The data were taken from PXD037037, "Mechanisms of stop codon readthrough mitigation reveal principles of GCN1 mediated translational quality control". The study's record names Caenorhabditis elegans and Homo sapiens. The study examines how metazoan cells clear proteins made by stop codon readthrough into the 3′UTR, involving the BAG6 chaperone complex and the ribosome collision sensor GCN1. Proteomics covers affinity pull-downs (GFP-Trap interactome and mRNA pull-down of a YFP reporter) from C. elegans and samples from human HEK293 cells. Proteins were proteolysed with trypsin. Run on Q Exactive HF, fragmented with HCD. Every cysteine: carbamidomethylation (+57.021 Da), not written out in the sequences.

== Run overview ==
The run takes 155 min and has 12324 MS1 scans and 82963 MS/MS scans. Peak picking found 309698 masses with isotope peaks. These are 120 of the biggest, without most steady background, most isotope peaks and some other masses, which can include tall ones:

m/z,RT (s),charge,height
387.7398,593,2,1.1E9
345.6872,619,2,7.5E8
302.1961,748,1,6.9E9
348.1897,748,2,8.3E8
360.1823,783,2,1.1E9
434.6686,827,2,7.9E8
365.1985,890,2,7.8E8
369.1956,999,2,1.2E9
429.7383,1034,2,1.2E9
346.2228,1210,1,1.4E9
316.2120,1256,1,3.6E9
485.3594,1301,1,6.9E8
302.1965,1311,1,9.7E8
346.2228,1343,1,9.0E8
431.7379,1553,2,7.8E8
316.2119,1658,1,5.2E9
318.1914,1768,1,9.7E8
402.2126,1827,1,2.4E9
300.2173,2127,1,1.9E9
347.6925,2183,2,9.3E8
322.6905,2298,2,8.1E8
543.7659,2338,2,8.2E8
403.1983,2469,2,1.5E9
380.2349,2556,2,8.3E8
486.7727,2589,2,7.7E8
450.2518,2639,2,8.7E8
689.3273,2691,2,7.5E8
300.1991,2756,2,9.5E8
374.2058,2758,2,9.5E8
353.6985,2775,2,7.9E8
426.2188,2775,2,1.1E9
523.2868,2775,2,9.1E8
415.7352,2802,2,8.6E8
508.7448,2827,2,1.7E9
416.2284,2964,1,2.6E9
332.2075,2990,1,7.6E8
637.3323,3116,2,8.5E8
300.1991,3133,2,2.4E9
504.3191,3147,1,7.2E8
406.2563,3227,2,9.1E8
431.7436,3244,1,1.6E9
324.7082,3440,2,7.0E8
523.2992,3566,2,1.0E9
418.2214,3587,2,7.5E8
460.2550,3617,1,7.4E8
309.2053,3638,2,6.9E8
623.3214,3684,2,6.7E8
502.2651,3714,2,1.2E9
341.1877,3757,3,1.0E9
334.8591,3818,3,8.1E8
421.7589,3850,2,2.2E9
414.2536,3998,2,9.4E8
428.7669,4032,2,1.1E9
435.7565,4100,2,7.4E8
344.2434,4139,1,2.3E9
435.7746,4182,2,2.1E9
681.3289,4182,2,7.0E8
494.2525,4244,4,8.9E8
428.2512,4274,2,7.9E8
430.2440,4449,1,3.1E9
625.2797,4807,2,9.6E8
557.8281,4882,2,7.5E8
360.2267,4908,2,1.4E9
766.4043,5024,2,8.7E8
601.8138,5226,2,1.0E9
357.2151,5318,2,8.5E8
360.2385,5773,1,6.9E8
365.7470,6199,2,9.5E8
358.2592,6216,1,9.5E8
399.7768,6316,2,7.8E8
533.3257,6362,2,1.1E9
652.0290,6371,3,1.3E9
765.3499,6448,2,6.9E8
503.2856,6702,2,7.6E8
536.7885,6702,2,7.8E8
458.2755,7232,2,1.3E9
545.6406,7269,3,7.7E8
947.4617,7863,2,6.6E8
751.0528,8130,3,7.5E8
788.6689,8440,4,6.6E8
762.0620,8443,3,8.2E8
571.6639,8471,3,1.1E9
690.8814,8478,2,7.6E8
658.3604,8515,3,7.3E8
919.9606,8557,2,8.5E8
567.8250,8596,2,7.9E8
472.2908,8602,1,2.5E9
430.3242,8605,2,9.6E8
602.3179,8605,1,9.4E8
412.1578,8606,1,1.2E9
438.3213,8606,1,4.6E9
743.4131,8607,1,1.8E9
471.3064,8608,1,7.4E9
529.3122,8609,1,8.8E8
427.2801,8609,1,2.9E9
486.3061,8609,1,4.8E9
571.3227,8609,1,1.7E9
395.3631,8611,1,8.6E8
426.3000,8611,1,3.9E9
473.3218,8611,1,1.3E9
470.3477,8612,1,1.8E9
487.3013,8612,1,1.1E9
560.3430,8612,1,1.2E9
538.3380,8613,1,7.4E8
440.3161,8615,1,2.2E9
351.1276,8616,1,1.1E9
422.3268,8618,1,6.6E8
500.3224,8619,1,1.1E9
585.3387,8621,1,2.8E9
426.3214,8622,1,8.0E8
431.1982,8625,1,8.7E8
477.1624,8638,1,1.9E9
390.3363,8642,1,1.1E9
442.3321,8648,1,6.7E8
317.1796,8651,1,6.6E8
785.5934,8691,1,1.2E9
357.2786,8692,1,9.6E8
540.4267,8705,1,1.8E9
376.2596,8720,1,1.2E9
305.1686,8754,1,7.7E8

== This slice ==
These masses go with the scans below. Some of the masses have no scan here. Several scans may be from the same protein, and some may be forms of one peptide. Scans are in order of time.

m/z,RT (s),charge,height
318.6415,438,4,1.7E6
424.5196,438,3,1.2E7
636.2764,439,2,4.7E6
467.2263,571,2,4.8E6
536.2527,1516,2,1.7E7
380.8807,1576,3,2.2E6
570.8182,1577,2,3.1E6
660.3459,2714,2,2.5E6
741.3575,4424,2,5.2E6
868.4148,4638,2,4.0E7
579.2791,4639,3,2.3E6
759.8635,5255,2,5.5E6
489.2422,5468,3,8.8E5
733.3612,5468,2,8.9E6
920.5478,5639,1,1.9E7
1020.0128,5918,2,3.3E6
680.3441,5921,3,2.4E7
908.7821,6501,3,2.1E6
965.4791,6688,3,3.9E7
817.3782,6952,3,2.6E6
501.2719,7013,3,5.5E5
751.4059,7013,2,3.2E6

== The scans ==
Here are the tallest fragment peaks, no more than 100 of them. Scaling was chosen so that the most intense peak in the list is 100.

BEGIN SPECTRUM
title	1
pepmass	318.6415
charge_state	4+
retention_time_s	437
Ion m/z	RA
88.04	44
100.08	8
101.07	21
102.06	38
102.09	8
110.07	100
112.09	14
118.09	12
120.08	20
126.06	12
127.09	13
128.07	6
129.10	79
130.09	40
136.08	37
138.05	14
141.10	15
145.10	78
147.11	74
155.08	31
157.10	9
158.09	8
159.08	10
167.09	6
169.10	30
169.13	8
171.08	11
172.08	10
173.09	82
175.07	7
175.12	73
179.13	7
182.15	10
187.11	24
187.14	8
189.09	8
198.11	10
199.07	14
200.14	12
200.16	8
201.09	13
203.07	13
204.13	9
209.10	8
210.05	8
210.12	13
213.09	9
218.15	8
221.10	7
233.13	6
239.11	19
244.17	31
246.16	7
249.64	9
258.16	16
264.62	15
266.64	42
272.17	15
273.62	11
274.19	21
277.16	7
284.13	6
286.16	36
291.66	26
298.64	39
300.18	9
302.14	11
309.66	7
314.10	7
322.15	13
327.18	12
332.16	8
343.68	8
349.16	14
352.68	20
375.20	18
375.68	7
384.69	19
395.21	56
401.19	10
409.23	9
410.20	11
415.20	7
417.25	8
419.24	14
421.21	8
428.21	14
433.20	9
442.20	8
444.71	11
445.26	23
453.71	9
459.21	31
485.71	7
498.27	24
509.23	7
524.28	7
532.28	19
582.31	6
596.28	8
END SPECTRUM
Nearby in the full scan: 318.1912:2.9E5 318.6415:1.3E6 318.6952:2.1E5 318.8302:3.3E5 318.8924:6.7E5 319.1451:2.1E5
Ion assignments:
88.04  Imm-D
102.06  Imm-E
110.07  Imm-H
112.09  Imm-R-NH3
145.10  a2+
155.08  b2-H2O+
158.09  y1-NH3+
173.09  b2+
175.12  y1+
258.16  y2-CH4SO+
266.64  y4-CH4SO++
284.13  b3-H2O+
298.64  y4++
302.14  b3+
322.15  y2+
349.16  y5++
352.68  y6-CH4SO++
375.68  y6-H2O++
384.69  y6++
395.21  y3-CH4SO+
410.20  y7-CH4SO++
433.20  y7-H2O++
442.20  y7++
453.71  y8-CH4SO++
459.21  y3+
485.71  y8++
532.28  y4-CH4SO+
596.28  y4+
First choice: TAESDATHHM(ox)R
Match probability: 0.99

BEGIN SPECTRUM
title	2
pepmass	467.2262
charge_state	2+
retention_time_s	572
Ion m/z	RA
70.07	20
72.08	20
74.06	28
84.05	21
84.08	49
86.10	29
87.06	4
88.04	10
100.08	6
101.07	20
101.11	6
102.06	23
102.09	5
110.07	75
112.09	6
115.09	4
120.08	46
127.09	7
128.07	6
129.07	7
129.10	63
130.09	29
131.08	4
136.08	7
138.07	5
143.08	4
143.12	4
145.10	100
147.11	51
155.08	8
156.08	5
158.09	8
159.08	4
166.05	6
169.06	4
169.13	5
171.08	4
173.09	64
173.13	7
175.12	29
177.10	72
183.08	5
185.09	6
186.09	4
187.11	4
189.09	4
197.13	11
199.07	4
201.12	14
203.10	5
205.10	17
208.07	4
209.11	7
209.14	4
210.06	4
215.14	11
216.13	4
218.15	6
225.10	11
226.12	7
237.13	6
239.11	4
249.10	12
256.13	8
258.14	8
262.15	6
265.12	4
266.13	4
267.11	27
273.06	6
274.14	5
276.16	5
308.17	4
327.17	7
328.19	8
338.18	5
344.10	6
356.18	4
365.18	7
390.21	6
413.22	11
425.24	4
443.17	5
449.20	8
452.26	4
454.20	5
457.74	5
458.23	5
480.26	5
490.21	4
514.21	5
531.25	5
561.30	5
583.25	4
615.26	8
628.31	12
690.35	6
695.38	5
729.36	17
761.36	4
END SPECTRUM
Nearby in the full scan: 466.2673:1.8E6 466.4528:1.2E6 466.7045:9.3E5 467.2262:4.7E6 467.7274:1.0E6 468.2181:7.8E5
Ion assignments:
74.06  Imm-T
84.05  Imm-E-H2O
84.08  Imm-K-NH3
101.07  Imm-Q
101.11  Imm-K
102.06  Imm-E
110.07  Imm-H
120.08  Imm-F
129.10  y1-H2O+
130.09  y1-NH3+
147.11  y1+
177.10  a2+
205.10  b2+
258.14  y2-H2O+
276.16  y2+
356.18  y6-H2O++
365.18  y6++
413.22  y3+
628.31  y5+
729.36  y6+
First choice: GFTSQHEK
Match probability: 0.55
Alternatives: something else, 0.45

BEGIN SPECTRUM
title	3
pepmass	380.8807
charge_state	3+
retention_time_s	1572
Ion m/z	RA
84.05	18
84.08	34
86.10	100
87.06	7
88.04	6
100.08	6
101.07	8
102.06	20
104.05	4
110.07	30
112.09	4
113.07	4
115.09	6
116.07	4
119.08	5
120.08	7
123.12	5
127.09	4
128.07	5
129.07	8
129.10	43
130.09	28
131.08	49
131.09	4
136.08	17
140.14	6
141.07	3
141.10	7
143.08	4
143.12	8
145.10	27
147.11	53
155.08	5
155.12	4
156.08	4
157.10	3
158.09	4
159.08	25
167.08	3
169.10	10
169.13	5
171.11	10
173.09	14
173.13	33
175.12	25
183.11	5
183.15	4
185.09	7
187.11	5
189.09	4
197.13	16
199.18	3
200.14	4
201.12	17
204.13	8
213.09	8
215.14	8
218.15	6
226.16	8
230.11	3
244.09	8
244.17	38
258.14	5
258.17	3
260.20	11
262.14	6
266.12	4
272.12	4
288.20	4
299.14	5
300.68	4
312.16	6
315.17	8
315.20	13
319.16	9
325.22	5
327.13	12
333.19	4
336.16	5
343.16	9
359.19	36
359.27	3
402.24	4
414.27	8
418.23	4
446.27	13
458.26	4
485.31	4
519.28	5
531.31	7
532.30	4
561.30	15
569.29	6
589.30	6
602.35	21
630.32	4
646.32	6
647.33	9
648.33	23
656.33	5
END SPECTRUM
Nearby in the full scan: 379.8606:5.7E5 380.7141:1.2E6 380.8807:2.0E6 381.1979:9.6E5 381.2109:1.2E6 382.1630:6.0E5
Ion assignments:
84.05  Imm-E-H2O
84.08  Imm-K-NH3
88.04  Imm-D
102.06  Imm-E
129.10  y1-H2O+
130.09  y1-NH3+
147.11  y1+
226.16  b2+
244.17  y2+
315.20  y3+
325.22  b3+
414.27  y4+
485.31  y5+
569.29  b5+
656.33  b6+
First choice: KPVDESAVAPK
Match probability: 0.90

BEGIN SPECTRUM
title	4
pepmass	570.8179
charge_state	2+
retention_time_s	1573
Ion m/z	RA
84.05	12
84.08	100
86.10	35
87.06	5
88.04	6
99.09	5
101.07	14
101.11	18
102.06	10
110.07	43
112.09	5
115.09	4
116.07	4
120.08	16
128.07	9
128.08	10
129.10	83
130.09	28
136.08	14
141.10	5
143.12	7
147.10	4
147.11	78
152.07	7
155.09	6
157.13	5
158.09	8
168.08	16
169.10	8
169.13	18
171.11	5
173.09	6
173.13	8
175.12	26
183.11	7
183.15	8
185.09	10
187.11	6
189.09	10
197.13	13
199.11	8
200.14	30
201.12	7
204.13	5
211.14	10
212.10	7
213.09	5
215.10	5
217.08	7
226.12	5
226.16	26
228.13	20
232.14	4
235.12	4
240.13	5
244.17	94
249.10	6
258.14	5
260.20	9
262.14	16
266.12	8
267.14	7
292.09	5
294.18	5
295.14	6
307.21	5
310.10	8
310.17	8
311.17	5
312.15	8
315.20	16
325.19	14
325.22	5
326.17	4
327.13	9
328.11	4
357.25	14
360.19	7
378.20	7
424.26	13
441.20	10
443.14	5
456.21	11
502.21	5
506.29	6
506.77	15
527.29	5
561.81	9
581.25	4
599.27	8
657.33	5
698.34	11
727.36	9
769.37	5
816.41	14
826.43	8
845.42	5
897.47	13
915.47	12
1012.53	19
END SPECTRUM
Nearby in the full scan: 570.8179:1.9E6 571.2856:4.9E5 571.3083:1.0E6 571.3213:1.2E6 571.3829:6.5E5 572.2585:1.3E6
The same neutral mass as scan 3, at another charge and at about the same time. The peaks in common include scan 3's b2+, b3+, y1+, y2+ and y3+.
Ion assignments:
84.05  Imm-E-H2O
84.08  Imm-K-NH3
88.04  Imm-D
101.11  a1+
102.06  Imm-E
129.10  y1-H2O+
130.09  y1-NH3+
147.11  y1+
226.16  b2+
240.13  int SAV-H2O
244.17  y2+
258.14  int SAV
307.21  b3-H2O+
312.15  int PVD
315.20  y3+
325.22  b3+
441.20  int PVDE
506.77  y10++
561.81  precursor-H2O++
599.27  int PVDESA
727.36  b7+
816.41  y8+
826.43  b8+
897.47  b9+
915.47  y9+
1012.53  y10+
First choice: KPVDESAVAPK
Match probability: 0.99

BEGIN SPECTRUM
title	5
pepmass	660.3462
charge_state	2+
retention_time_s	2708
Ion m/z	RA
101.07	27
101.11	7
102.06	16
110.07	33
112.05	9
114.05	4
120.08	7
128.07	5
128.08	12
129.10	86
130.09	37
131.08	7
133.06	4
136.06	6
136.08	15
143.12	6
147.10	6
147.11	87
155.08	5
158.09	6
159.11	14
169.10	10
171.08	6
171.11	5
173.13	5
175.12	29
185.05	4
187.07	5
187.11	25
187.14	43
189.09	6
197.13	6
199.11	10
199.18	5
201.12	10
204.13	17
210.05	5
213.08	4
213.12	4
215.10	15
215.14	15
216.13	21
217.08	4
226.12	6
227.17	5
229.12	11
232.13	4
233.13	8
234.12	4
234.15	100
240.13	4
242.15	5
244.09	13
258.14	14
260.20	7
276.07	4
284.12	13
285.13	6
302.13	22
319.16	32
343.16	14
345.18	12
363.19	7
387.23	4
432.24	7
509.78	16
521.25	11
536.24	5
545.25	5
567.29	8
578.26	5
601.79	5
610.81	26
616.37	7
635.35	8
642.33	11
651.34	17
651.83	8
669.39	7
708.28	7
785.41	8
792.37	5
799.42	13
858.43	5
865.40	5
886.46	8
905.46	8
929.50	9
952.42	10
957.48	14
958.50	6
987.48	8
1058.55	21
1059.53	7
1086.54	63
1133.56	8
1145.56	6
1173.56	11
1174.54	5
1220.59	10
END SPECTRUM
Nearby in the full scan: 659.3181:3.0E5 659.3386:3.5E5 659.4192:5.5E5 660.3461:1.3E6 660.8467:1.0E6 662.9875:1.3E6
Ion assignments:
101.11  Imm-K
102.06  Imm-E
129.10  y1-H2O+
130.09  y1-NH3+
147.11  y1+
159.11  a2+
169.10  b2-H2O+
187.11  b2+
189.09  int ES-CO
199.18  int LL-CO
201.12  int DL-CO
216.13  y2-H2O+
217.08  int ES
227.17  int LL
229.12  int DL
234.15  y2+
284.12  b3-H2O+
302.13  b3+
345.18  y3-H2O+
363.19  y3+
509.78  y9++
521.25  y5+
567.29  y10++
601.79  y11-H2O++
610.81  y11++
651.34  precursor-H2O++
651.83  precursor-NH3++
792.37  y7+
799.42  b7+
886.46  b8+
905.46  y8+
929.50  a9+
957.48  b9+
1058.55  a10+
1086.54  b10+
1133.56  y10+
1173.56  b11+
1220.59  y11+
First choice: VSDLLRDSAESK
Match probability: 0.99

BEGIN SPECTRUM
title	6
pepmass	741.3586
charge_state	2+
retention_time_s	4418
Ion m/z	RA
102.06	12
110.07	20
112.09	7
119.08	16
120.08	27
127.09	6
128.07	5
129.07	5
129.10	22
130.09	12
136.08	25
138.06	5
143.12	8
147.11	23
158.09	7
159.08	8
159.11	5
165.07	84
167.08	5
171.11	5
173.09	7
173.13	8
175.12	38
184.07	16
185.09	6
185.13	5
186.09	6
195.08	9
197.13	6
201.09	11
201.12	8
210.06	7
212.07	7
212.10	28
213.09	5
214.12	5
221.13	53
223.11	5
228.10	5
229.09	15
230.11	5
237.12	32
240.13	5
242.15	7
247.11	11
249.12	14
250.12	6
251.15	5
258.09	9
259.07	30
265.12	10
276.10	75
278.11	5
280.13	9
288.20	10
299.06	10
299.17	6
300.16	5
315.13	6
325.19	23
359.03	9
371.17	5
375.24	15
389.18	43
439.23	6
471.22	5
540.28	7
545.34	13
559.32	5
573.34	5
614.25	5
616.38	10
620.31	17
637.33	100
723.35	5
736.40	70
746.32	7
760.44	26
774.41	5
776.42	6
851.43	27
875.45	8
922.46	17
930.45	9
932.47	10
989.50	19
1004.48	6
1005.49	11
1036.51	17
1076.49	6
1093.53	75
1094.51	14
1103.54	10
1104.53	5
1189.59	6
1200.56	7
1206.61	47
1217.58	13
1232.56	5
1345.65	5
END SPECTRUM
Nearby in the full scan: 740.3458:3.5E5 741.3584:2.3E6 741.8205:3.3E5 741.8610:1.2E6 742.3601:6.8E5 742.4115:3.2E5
Ion assignments:
112.09  Imm-R-NH3
136.08  Imm-Y
212.10  b2-CH4SO+
258.09  b2-H2O+
259.07  b2-NH3+
276.10  b2+
299.17  int QLG
300.16  int PTT
325.19  b3-CH4SO+
371.17  b3-H2O+
389.18  b3+
439.23  y3+
540.28  y4+
620.31  y5-NH3+
637.33  y5+
736.40  y6+
746.32  b7+
851.43  y7+
922.46  y8+
1036.51  y9+
1076.49  y10-NH3+
1093.53  y10+
1189.59  y11-NH3+
1206.61  y11+
First choice: M(ox)QLGNADVPTTRY
Match probability: 0.99

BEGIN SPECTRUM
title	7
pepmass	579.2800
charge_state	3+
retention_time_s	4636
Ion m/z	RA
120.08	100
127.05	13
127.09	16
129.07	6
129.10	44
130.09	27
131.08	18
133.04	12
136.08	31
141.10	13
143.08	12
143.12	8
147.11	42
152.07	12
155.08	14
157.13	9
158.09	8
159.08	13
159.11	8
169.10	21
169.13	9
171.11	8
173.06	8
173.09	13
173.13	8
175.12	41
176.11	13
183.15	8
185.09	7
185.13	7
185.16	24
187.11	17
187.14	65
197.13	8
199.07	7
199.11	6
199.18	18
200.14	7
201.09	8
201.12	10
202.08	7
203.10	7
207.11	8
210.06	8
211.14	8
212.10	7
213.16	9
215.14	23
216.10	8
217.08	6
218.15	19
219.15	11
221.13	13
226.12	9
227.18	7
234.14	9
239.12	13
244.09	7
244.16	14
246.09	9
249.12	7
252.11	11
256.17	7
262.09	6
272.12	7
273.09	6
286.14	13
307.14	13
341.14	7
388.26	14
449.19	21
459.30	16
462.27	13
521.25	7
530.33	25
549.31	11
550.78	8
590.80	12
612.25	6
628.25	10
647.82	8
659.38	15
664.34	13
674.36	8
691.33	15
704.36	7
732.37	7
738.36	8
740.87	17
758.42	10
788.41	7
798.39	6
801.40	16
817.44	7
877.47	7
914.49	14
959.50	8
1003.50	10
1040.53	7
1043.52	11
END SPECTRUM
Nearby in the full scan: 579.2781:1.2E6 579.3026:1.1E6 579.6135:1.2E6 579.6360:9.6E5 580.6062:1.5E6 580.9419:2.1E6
Ion assignments:
129.10  y1-H2O+
130.09  y1-NH3+
147.11  y1+
187.14  a2+
197.13  b2-H2O+
200.14  y2-H2O+
201.12  y2-NH3+
215.14  b2+
218.15  y2+
272.12  int EAA
388.26  y4+
459.30  y5+
530.33  y6+
659.38  y7+
1003.50  y10+
First choice: TLMNSADTNEEAAGLAK
Match probability: 0.99
Further peaks fit a co-eluting peptide: AAIVSNHELHDFVQR [z=3] - b2+ 143.08, y1+ 175.12, b3+ 256.17, y4+ 549.31, y5+ 664.34, y6+ 801.40, y7+ 914.49, y8+ 1043.52

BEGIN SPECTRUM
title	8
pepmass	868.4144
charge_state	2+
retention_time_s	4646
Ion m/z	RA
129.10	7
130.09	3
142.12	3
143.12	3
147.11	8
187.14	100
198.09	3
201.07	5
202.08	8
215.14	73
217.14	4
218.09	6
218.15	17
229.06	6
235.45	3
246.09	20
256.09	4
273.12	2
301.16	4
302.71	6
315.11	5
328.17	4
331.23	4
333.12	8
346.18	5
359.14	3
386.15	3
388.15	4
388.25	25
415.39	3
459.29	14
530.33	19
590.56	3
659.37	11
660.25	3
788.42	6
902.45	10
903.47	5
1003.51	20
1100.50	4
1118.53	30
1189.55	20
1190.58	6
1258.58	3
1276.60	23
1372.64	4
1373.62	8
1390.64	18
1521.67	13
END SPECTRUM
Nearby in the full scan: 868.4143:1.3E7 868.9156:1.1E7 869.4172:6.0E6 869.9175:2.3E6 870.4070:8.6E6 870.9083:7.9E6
The same neutral mass as scan 7, in a different charge state and at about the same time. The peaks in common include scan 7's b2+, y1+, y2+, y4+, y5+, y6+, y7+ and y10+.
Ion assignments:
129.10  y1-H2O+
130.09  y1-NH3+
147.11  y1+
187.14  a2+
202.08  int NS
215.14  b2+
218.09  int MN-CO
218.15  y2+
246.09  int MN
273.12  int NSA
315.11  int MNS-H2O
328.17  b3-H2O+
331.23  y3+
333.12  int MNS
346.18  b3+
388.15  int NSAD
388.25  y4+
459.29  y5+
530.33  y6+
659.37  y7+
788.42  y8+
902.45  y9+
1003.51  y10+
1118.53  y11+
1189.55  y12+
1258.58  y13-H2O+
1276.60  y13+
1372.64  y14-H2O+
1373.62  y14-NH3+
1390.64  y14+
1521.67  y15+
First choice: TLMNSADTNEEAAGLAK
Match probability: 0.99

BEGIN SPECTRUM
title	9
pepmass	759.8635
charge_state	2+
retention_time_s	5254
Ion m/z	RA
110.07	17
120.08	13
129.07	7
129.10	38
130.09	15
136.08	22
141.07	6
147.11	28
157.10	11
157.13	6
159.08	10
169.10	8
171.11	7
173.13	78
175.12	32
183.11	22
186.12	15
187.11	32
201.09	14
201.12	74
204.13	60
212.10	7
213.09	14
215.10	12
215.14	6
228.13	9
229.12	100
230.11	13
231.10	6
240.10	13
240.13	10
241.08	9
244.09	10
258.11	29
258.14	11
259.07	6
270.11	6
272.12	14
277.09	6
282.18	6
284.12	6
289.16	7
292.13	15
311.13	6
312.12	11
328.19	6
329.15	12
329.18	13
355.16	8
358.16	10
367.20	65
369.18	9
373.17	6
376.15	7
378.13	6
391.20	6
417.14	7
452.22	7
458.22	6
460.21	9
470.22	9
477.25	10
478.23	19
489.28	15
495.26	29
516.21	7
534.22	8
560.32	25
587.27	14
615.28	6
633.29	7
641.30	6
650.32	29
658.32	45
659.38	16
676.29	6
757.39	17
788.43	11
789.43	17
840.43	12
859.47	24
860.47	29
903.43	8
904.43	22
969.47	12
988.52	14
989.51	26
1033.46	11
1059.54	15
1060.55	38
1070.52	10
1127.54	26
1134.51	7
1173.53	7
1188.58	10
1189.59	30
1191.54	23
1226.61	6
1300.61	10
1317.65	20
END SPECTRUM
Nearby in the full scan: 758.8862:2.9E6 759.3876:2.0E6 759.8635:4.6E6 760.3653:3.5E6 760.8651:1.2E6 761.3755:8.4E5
Ion assignments:
129.10  y1-H2O+
130.09  y1-NH3+
136.08  Imm-Y
147.11  y1+
186.12  y2-H2O+
187.11  y2-NH3+
201.12  a2+
204.13  y2+
229.12  b2+
240.13  int VGT-H2O
258.14  int VGT
272.12  int DVG
328.19  b3+
367.20  y3+
373.17  int DVGT
376.15  int EM(ox)V
378.13  int TEM(ox)
391.20  int VYQ
478.23  y4-NH3+
495.26  y4+
587.27  y10-H2O++
641.30  y5-NH3+
658.32  y5+
757.39  y6+
840.43  y7-CH4SO+
904.43  y7+
969.47  y8-CH4SO+
1033.46  y8+
1070.52  y9-CH4SO+
1127.54  y10-CH4SO+
1134.51  y9+
1173.53  y10-H2O+
1191.54  y10+
1226.61  y11-CH4SO+
First choice: LDVGTEM(ox)VYQYGK
Match probability: 0.99

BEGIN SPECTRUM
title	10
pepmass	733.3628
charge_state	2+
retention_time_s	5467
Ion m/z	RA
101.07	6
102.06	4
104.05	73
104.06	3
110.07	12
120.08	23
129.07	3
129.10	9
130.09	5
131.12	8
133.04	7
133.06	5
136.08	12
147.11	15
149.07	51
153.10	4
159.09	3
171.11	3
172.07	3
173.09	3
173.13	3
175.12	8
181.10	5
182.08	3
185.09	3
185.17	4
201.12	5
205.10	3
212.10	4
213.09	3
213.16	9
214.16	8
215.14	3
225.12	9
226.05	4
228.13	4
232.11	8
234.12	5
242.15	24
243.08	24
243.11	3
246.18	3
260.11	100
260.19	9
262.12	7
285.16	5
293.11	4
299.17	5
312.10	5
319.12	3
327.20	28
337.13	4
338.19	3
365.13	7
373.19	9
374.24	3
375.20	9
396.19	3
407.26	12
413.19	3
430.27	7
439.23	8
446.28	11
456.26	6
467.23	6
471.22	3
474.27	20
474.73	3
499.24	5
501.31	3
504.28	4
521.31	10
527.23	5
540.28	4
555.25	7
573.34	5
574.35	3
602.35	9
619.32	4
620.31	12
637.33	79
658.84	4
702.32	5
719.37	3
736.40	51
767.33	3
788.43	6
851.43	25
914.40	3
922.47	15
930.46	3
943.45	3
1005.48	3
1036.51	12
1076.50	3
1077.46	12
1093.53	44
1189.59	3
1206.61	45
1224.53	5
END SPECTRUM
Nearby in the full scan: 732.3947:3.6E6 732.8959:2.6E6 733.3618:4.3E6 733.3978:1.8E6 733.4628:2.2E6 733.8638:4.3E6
Against scan 6, the neutral mass is about 15.99 Da lighter. The peaks in common include that scan's y4+, y5+, y6+, y7+, y8+, y9+, y10+ and y11+. Shifted by that mass: that scan's b2+ to 260.11, b3+ to 373.19.
Ion assignments:
101.07  Imm-Q
104.05  Imm-M
136.08  Imm-Y
171.11  int LG
172.07  int GN
182.08  y1+
214.16  int QL-CO
232.11  a2+
242.15  int QL
243.08  b2-NH3+
243.11  int GNA
260.11  b2+
285.16  int LGN
299.17  int QLG
338.19  y2+
373.19  b3+
413.19  b4-NH3+
439.23  y3+
456.26  int PTTR
527.23  b5-NH3+
540.28  y4+
619.32  y5-H2O+
620.31  y5-NH3+
637.33  y5+
658.84  y12-H2O++
719.37  y6-NH3+
736.40  y6+
851.43  y7+
922.47  y8+
1036.51  y9+
1076.50  y10-NH3+
1093.53  y10+
1189.59  y11-NH3+
1206.61  y11+
First choice: MQLGNADVPTTRY
Match probability: 0.99

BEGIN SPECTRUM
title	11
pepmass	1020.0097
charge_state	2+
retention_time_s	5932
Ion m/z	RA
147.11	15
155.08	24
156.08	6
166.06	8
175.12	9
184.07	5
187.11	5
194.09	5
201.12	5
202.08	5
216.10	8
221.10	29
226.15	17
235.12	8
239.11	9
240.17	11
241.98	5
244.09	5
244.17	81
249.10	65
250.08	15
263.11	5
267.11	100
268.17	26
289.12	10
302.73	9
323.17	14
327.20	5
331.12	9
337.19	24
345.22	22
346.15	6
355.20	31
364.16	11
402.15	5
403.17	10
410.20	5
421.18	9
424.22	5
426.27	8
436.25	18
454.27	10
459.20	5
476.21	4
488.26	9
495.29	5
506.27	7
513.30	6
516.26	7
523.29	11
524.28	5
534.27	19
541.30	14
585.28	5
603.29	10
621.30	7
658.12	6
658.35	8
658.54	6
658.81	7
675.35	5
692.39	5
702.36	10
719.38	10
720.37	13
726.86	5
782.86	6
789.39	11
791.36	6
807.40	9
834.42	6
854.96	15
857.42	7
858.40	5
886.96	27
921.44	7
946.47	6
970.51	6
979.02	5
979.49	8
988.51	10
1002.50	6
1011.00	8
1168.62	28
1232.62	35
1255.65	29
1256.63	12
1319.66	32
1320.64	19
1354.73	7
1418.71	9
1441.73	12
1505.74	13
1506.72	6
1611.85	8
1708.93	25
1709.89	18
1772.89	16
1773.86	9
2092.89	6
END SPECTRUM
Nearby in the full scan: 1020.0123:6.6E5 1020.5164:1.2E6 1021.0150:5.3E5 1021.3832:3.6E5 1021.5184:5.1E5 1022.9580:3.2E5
Ion assignments:
147.11  y1+
155.08  int PG
187.11  int SV
201.12  int LS
226.15  y2-H2O+
235.12  int HP
239.11  a2+
244.17  y2+
249.10  b2-H2O+
267.11  b2+
268.17  int PGL
327.20  y3-H2O+
345.22  y3+
346.15  b3-H2O+
355.20  int PGLS
364.16  b3+
403.17  b4-H2O+
421.18  b4+
454.27  int PGLSV
506.27  a5+
516.26  b5-H2O+
534.27  b5+
541.30  int PGLSVS
603.29  b6-H2O+
621.30  b6+
702.36  b7-H2O+
719.38  y6+
720.37  b7+
782.86  b15-NH3++
789.39  b8-H2O+
791.36  b15++
807.40  b8+
834.42  y7+
854.96  y17-CH4SO++
886.96  y17++
921.44  y8+
946.47  y18-H2O++
1011.00  precursor-H2O++
1168.62  y11-CH4SO+
1232.62  y11+
1255.65  y12-CH4SO+
1319.66  y12+
1320.64  b13+
1418.71  y13+
1505.74  y14+
1772.89  y17+
First choice: EHPGLSVSPTLSDNM(ox)LTPK
Match probability: 0.99

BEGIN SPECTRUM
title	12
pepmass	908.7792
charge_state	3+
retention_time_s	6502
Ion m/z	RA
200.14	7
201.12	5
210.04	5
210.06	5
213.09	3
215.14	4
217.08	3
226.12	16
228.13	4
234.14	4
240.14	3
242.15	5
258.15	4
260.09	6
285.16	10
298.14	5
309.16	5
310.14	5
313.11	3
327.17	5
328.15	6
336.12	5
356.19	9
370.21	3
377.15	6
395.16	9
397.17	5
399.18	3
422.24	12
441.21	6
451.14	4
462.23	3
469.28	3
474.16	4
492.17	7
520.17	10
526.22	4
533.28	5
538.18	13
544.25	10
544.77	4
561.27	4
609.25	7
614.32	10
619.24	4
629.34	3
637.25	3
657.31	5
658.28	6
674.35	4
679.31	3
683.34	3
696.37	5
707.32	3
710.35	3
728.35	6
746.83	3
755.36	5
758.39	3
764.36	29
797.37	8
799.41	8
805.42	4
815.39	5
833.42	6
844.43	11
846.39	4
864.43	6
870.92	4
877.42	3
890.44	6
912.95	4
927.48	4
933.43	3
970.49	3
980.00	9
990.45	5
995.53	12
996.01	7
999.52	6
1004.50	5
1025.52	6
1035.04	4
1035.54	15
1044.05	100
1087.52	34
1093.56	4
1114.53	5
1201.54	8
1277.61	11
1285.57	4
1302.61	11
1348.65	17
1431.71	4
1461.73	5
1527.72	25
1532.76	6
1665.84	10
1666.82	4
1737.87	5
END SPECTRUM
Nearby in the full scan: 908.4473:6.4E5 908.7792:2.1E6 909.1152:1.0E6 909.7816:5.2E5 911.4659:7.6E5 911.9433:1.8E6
Ion assignments:
242.15  a3+
309.16  int PQT-H2O
310.14  int PTE-H2O
327.17  int PQT
328.15  int PTE
441.21  int PQTN
683.34  y5+
707.32  y12-NH3++
755.36  y13-H2O++
764.36  y13++
912.95  y16++
933.43  y7+
990.45  y8+
996.01  y18-H2O++
1087.52  y9+
1201.54  y10+
1285.57  y11-NH3+
1302.61  y11+
1527.72  y13+
1737.87  y15+
First choice: ATPTESELASPIPQTNPGSYEELHR
Match probability: 0.90

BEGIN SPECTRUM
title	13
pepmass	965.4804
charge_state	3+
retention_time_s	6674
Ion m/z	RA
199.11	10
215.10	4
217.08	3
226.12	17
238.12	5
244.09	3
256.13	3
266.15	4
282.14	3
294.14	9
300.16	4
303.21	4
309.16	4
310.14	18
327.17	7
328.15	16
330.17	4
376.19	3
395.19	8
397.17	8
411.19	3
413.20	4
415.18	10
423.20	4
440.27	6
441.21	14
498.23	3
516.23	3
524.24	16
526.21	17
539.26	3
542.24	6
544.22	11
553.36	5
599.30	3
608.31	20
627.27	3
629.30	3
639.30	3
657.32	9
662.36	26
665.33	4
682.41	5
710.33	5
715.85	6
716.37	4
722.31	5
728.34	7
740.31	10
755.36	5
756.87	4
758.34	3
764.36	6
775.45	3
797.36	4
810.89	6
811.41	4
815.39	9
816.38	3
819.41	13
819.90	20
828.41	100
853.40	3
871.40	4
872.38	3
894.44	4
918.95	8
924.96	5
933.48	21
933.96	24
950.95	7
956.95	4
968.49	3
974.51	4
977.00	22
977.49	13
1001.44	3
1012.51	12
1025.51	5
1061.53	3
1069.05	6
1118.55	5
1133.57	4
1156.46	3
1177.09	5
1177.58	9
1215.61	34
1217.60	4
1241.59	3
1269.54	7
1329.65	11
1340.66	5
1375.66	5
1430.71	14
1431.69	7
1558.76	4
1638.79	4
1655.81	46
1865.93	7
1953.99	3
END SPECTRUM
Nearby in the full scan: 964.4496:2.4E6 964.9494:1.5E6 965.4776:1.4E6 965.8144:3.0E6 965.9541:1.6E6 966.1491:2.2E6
Ion assignments:
199.11  int TP
215.10  b2+
217.08  int ES
226.12  int PQ
238.12  int ASP-H2O
256.13  int ASP
282.14  int TPT-H2O
294.14  b3-H2O+
300.16  int TPT
303.21  y2+
309.16  int PQT-H2O
310.14  int PTE-H2O
327.17  int PQT
328.15  int PTE
330.17  int SEL
395.19  b4-H2O+
413.20  b4+
415.18  int PTES
440.27  y3+
441.21  int PQTN
524.24  b5-H2O+
542.24  b5+
544.22  int PTESE
553.36  y4+
599.30  y10-H2O++
608.31  y10++
665.33  y11++
682.41  y5+
715.85  y12++
740.31  b7-H2O+
819.41  y14-H2O++
819.90  y14-NH3++
828.41  y14++
853.40  b8-H2O+
871.40  b8+
924.96  y16-NH3++
933.48  y16++
968.49  y17-NH3++
974.51  y7+
977.00  y17++
1012.51  y18++
1061.53  y8+
1069.05  y19++
1118.55  y9+
1133.57  y20++
1177.09  y21++
1215.61  y10+
1241.59  y22++
1329.65  y11+
1340.66  y24++
1430.71  y12+
1558.76  y13+
1638.79  y14-NH3+
1655.81  y14+
1865.93  y16+
First choice: (ac)-ATPTESELASPIPQTNPGSYEELHRK
Match probability: 0.99

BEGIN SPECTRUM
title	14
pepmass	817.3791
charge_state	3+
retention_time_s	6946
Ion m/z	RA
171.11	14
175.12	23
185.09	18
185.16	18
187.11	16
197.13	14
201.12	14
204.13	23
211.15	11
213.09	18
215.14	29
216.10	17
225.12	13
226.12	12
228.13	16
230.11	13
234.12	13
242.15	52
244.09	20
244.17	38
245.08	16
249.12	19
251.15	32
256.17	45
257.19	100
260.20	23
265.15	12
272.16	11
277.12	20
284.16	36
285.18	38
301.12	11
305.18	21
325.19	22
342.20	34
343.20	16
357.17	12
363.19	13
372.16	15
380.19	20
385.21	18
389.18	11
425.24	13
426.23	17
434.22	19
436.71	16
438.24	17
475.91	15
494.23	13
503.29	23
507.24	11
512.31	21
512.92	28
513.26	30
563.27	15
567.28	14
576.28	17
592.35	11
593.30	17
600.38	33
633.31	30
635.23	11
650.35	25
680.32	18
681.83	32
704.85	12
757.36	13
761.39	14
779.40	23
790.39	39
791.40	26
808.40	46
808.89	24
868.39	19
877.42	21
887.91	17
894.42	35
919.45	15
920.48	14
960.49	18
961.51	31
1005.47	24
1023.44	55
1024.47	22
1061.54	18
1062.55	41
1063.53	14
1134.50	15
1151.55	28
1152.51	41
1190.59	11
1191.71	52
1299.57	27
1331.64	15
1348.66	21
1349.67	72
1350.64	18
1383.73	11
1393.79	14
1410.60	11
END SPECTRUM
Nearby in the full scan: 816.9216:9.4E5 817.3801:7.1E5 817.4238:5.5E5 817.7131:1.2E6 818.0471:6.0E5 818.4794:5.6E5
Ion assignments:
256.17  a3+
260.20  y2+
272.16  int GIT
284.16  b3+
357.17  int NEI
385.21  b4+
438.24  b5-H2O+
503.29  y4+
567.28  b11-H2O++
576.28  b11++
593.30  b6+
650.35  y5+
761.39  y6-H2O+
779.40  y6+
790.39  b8-H2O+
808.40  b8+
877.42  b9-H2O+
894.42  y7+
1005.47  b10-H2O+
1024.47  y17-H2O++
1134.50  b11-NH3+
1151.55  b11+
1152.51  y9+
1299.57  y10+
First choice: (ac)-AGITAHSQSQQFEEDEFNEIK
Match probability: 0.99
Further peaks fit a co-eluting peptide: IQTTPAPLNVPVVASK [z=2] - b2+ 242.15, y3+ 305.18, b3+ 343.20, y6+ 600.38, y12+ 1191.71

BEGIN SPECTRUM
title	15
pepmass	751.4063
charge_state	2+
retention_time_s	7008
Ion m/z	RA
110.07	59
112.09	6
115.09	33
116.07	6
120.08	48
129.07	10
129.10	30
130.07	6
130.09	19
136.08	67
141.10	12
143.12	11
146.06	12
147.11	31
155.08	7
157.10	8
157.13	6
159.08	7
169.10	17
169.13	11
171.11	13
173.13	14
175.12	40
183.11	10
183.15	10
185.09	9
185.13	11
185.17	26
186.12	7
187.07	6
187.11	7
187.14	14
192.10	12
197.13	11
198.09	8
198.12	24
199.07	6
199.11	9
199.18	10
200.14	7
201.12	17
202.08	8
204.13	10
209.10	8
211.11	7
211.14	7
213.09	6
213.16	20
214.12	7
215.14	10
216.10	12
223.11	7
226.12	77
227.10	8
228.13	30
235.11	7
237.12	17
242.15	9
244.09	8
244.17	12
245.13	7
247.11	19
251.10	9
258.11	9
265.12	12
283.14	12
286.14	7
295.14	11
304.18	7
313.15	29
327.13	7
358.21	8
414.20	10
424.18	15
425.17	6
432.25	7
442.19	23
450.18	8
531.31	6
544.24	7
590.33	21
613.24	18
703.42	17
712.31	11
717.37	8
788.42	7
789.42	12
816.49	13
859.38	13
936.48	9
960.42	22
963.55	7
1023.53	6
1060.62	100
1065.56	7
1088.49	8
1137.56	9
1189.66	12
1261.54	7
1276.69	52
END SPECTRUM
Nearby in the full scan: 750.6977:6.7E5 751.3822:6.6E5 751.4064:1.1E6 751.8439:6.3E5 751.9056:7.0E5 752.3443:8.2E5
Ion assignments:
112.09  Imm-R-NH3
120.08  Imm-F
175.12  y1+
198.12  a2+
226.12  b2+
295.14  b3-H2O+
313.15  b3+
358.21  int PFL
414.20  a4+
424.18  b4-H2O+
425.17  b4-NH3+
442.19  b4+
590.33  y6+
703.42  y7+
816.49  y8+
963.55  y9+
1060.62  y10+
1189.66  y11+
1276.69  y12+
First choice: PQSEPFLISASVAR
Match probability: 0.99

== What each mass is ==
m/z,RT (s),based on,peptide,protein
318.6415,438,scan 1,TAESDATHHM(ox)R,4D656
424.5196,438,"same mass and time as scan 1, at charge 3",TAESDATHHM(ox)R,4D656
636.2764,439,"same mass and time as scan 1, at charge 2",TAESDATHHM(ox)R,4D656
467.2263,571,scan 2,GFTSQHEK (uncertain),"pelo-1, if the peptide is right"
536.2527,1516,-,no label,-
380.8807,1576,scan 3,KPVDESAVAPK,Uncharacterized protein (O01553)
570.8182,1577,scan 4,KPVDESAVAPK,Uncharacterized protein (O01553)
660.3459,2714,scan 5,VSDLLRDSAESK,4D656
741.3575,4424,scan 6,M(ox)QLGNADVPTTRY,nduf-11
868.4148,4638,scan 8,TLMNSADTNEEAAGLAK,4D656
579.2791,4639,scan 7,TLMNSADTNEEAAGLAK,4D656
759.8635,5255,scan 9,LDVGTEM(ox)VYQYGK,tomm-40
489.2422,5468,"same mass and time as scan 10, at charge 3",MQLGNADVPTTRY,nduf-11
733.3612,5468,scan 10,MQLGNADVPTTRY,nduf-11
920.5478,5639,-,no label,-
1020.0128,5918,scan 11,EHPGLSVSPTLSDNM(ox)LTPK,nduf-11
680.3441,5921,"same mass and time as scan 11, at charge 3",EHPGLSVSPTLSDNM(ox)LTPK,nduf-11
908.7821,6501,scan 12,ATPTESELASPIPQTNPGSYEELHR,tomm-40
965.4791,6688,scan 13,(ac)-ATPTESELASPIPQTNPGSYEELHRK,tomm-40
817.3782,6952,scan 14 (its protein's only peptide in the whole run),(ac)-AGITAHSQSQQFEEDEFNEIK,coa-5 (rests on one peptide)
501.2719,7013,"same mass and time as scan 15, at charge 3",PQSEPFLISASVAR,Copper transport protein (Q6BEW1)
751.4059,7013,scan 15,PQSEPFLISASVAR,Copper transport protein (Q6BEW1)

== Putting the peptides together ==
- Scans 1, 5, 7 and 8: 3 peptides of Endoplasmic reticulum transmembrane protein (4D656, G5EBI0). These scans cover residues 83-93, 147-163 and 196-207 of its 213 residues.
- Scans 6, 10 and 11: 2 peptides of Complex I-B14.7 (nduf-11, Q17512). These scans cover residues 125-143 and 315-327 of its 327 residues.
- Scans 9, 12 and 13: 3 peptides of Mitochondrial import receptor subunit TOM40 homolog (tomm-40, Q18090). These scans cover residues 2-27 and 165-177 of its 301 residues.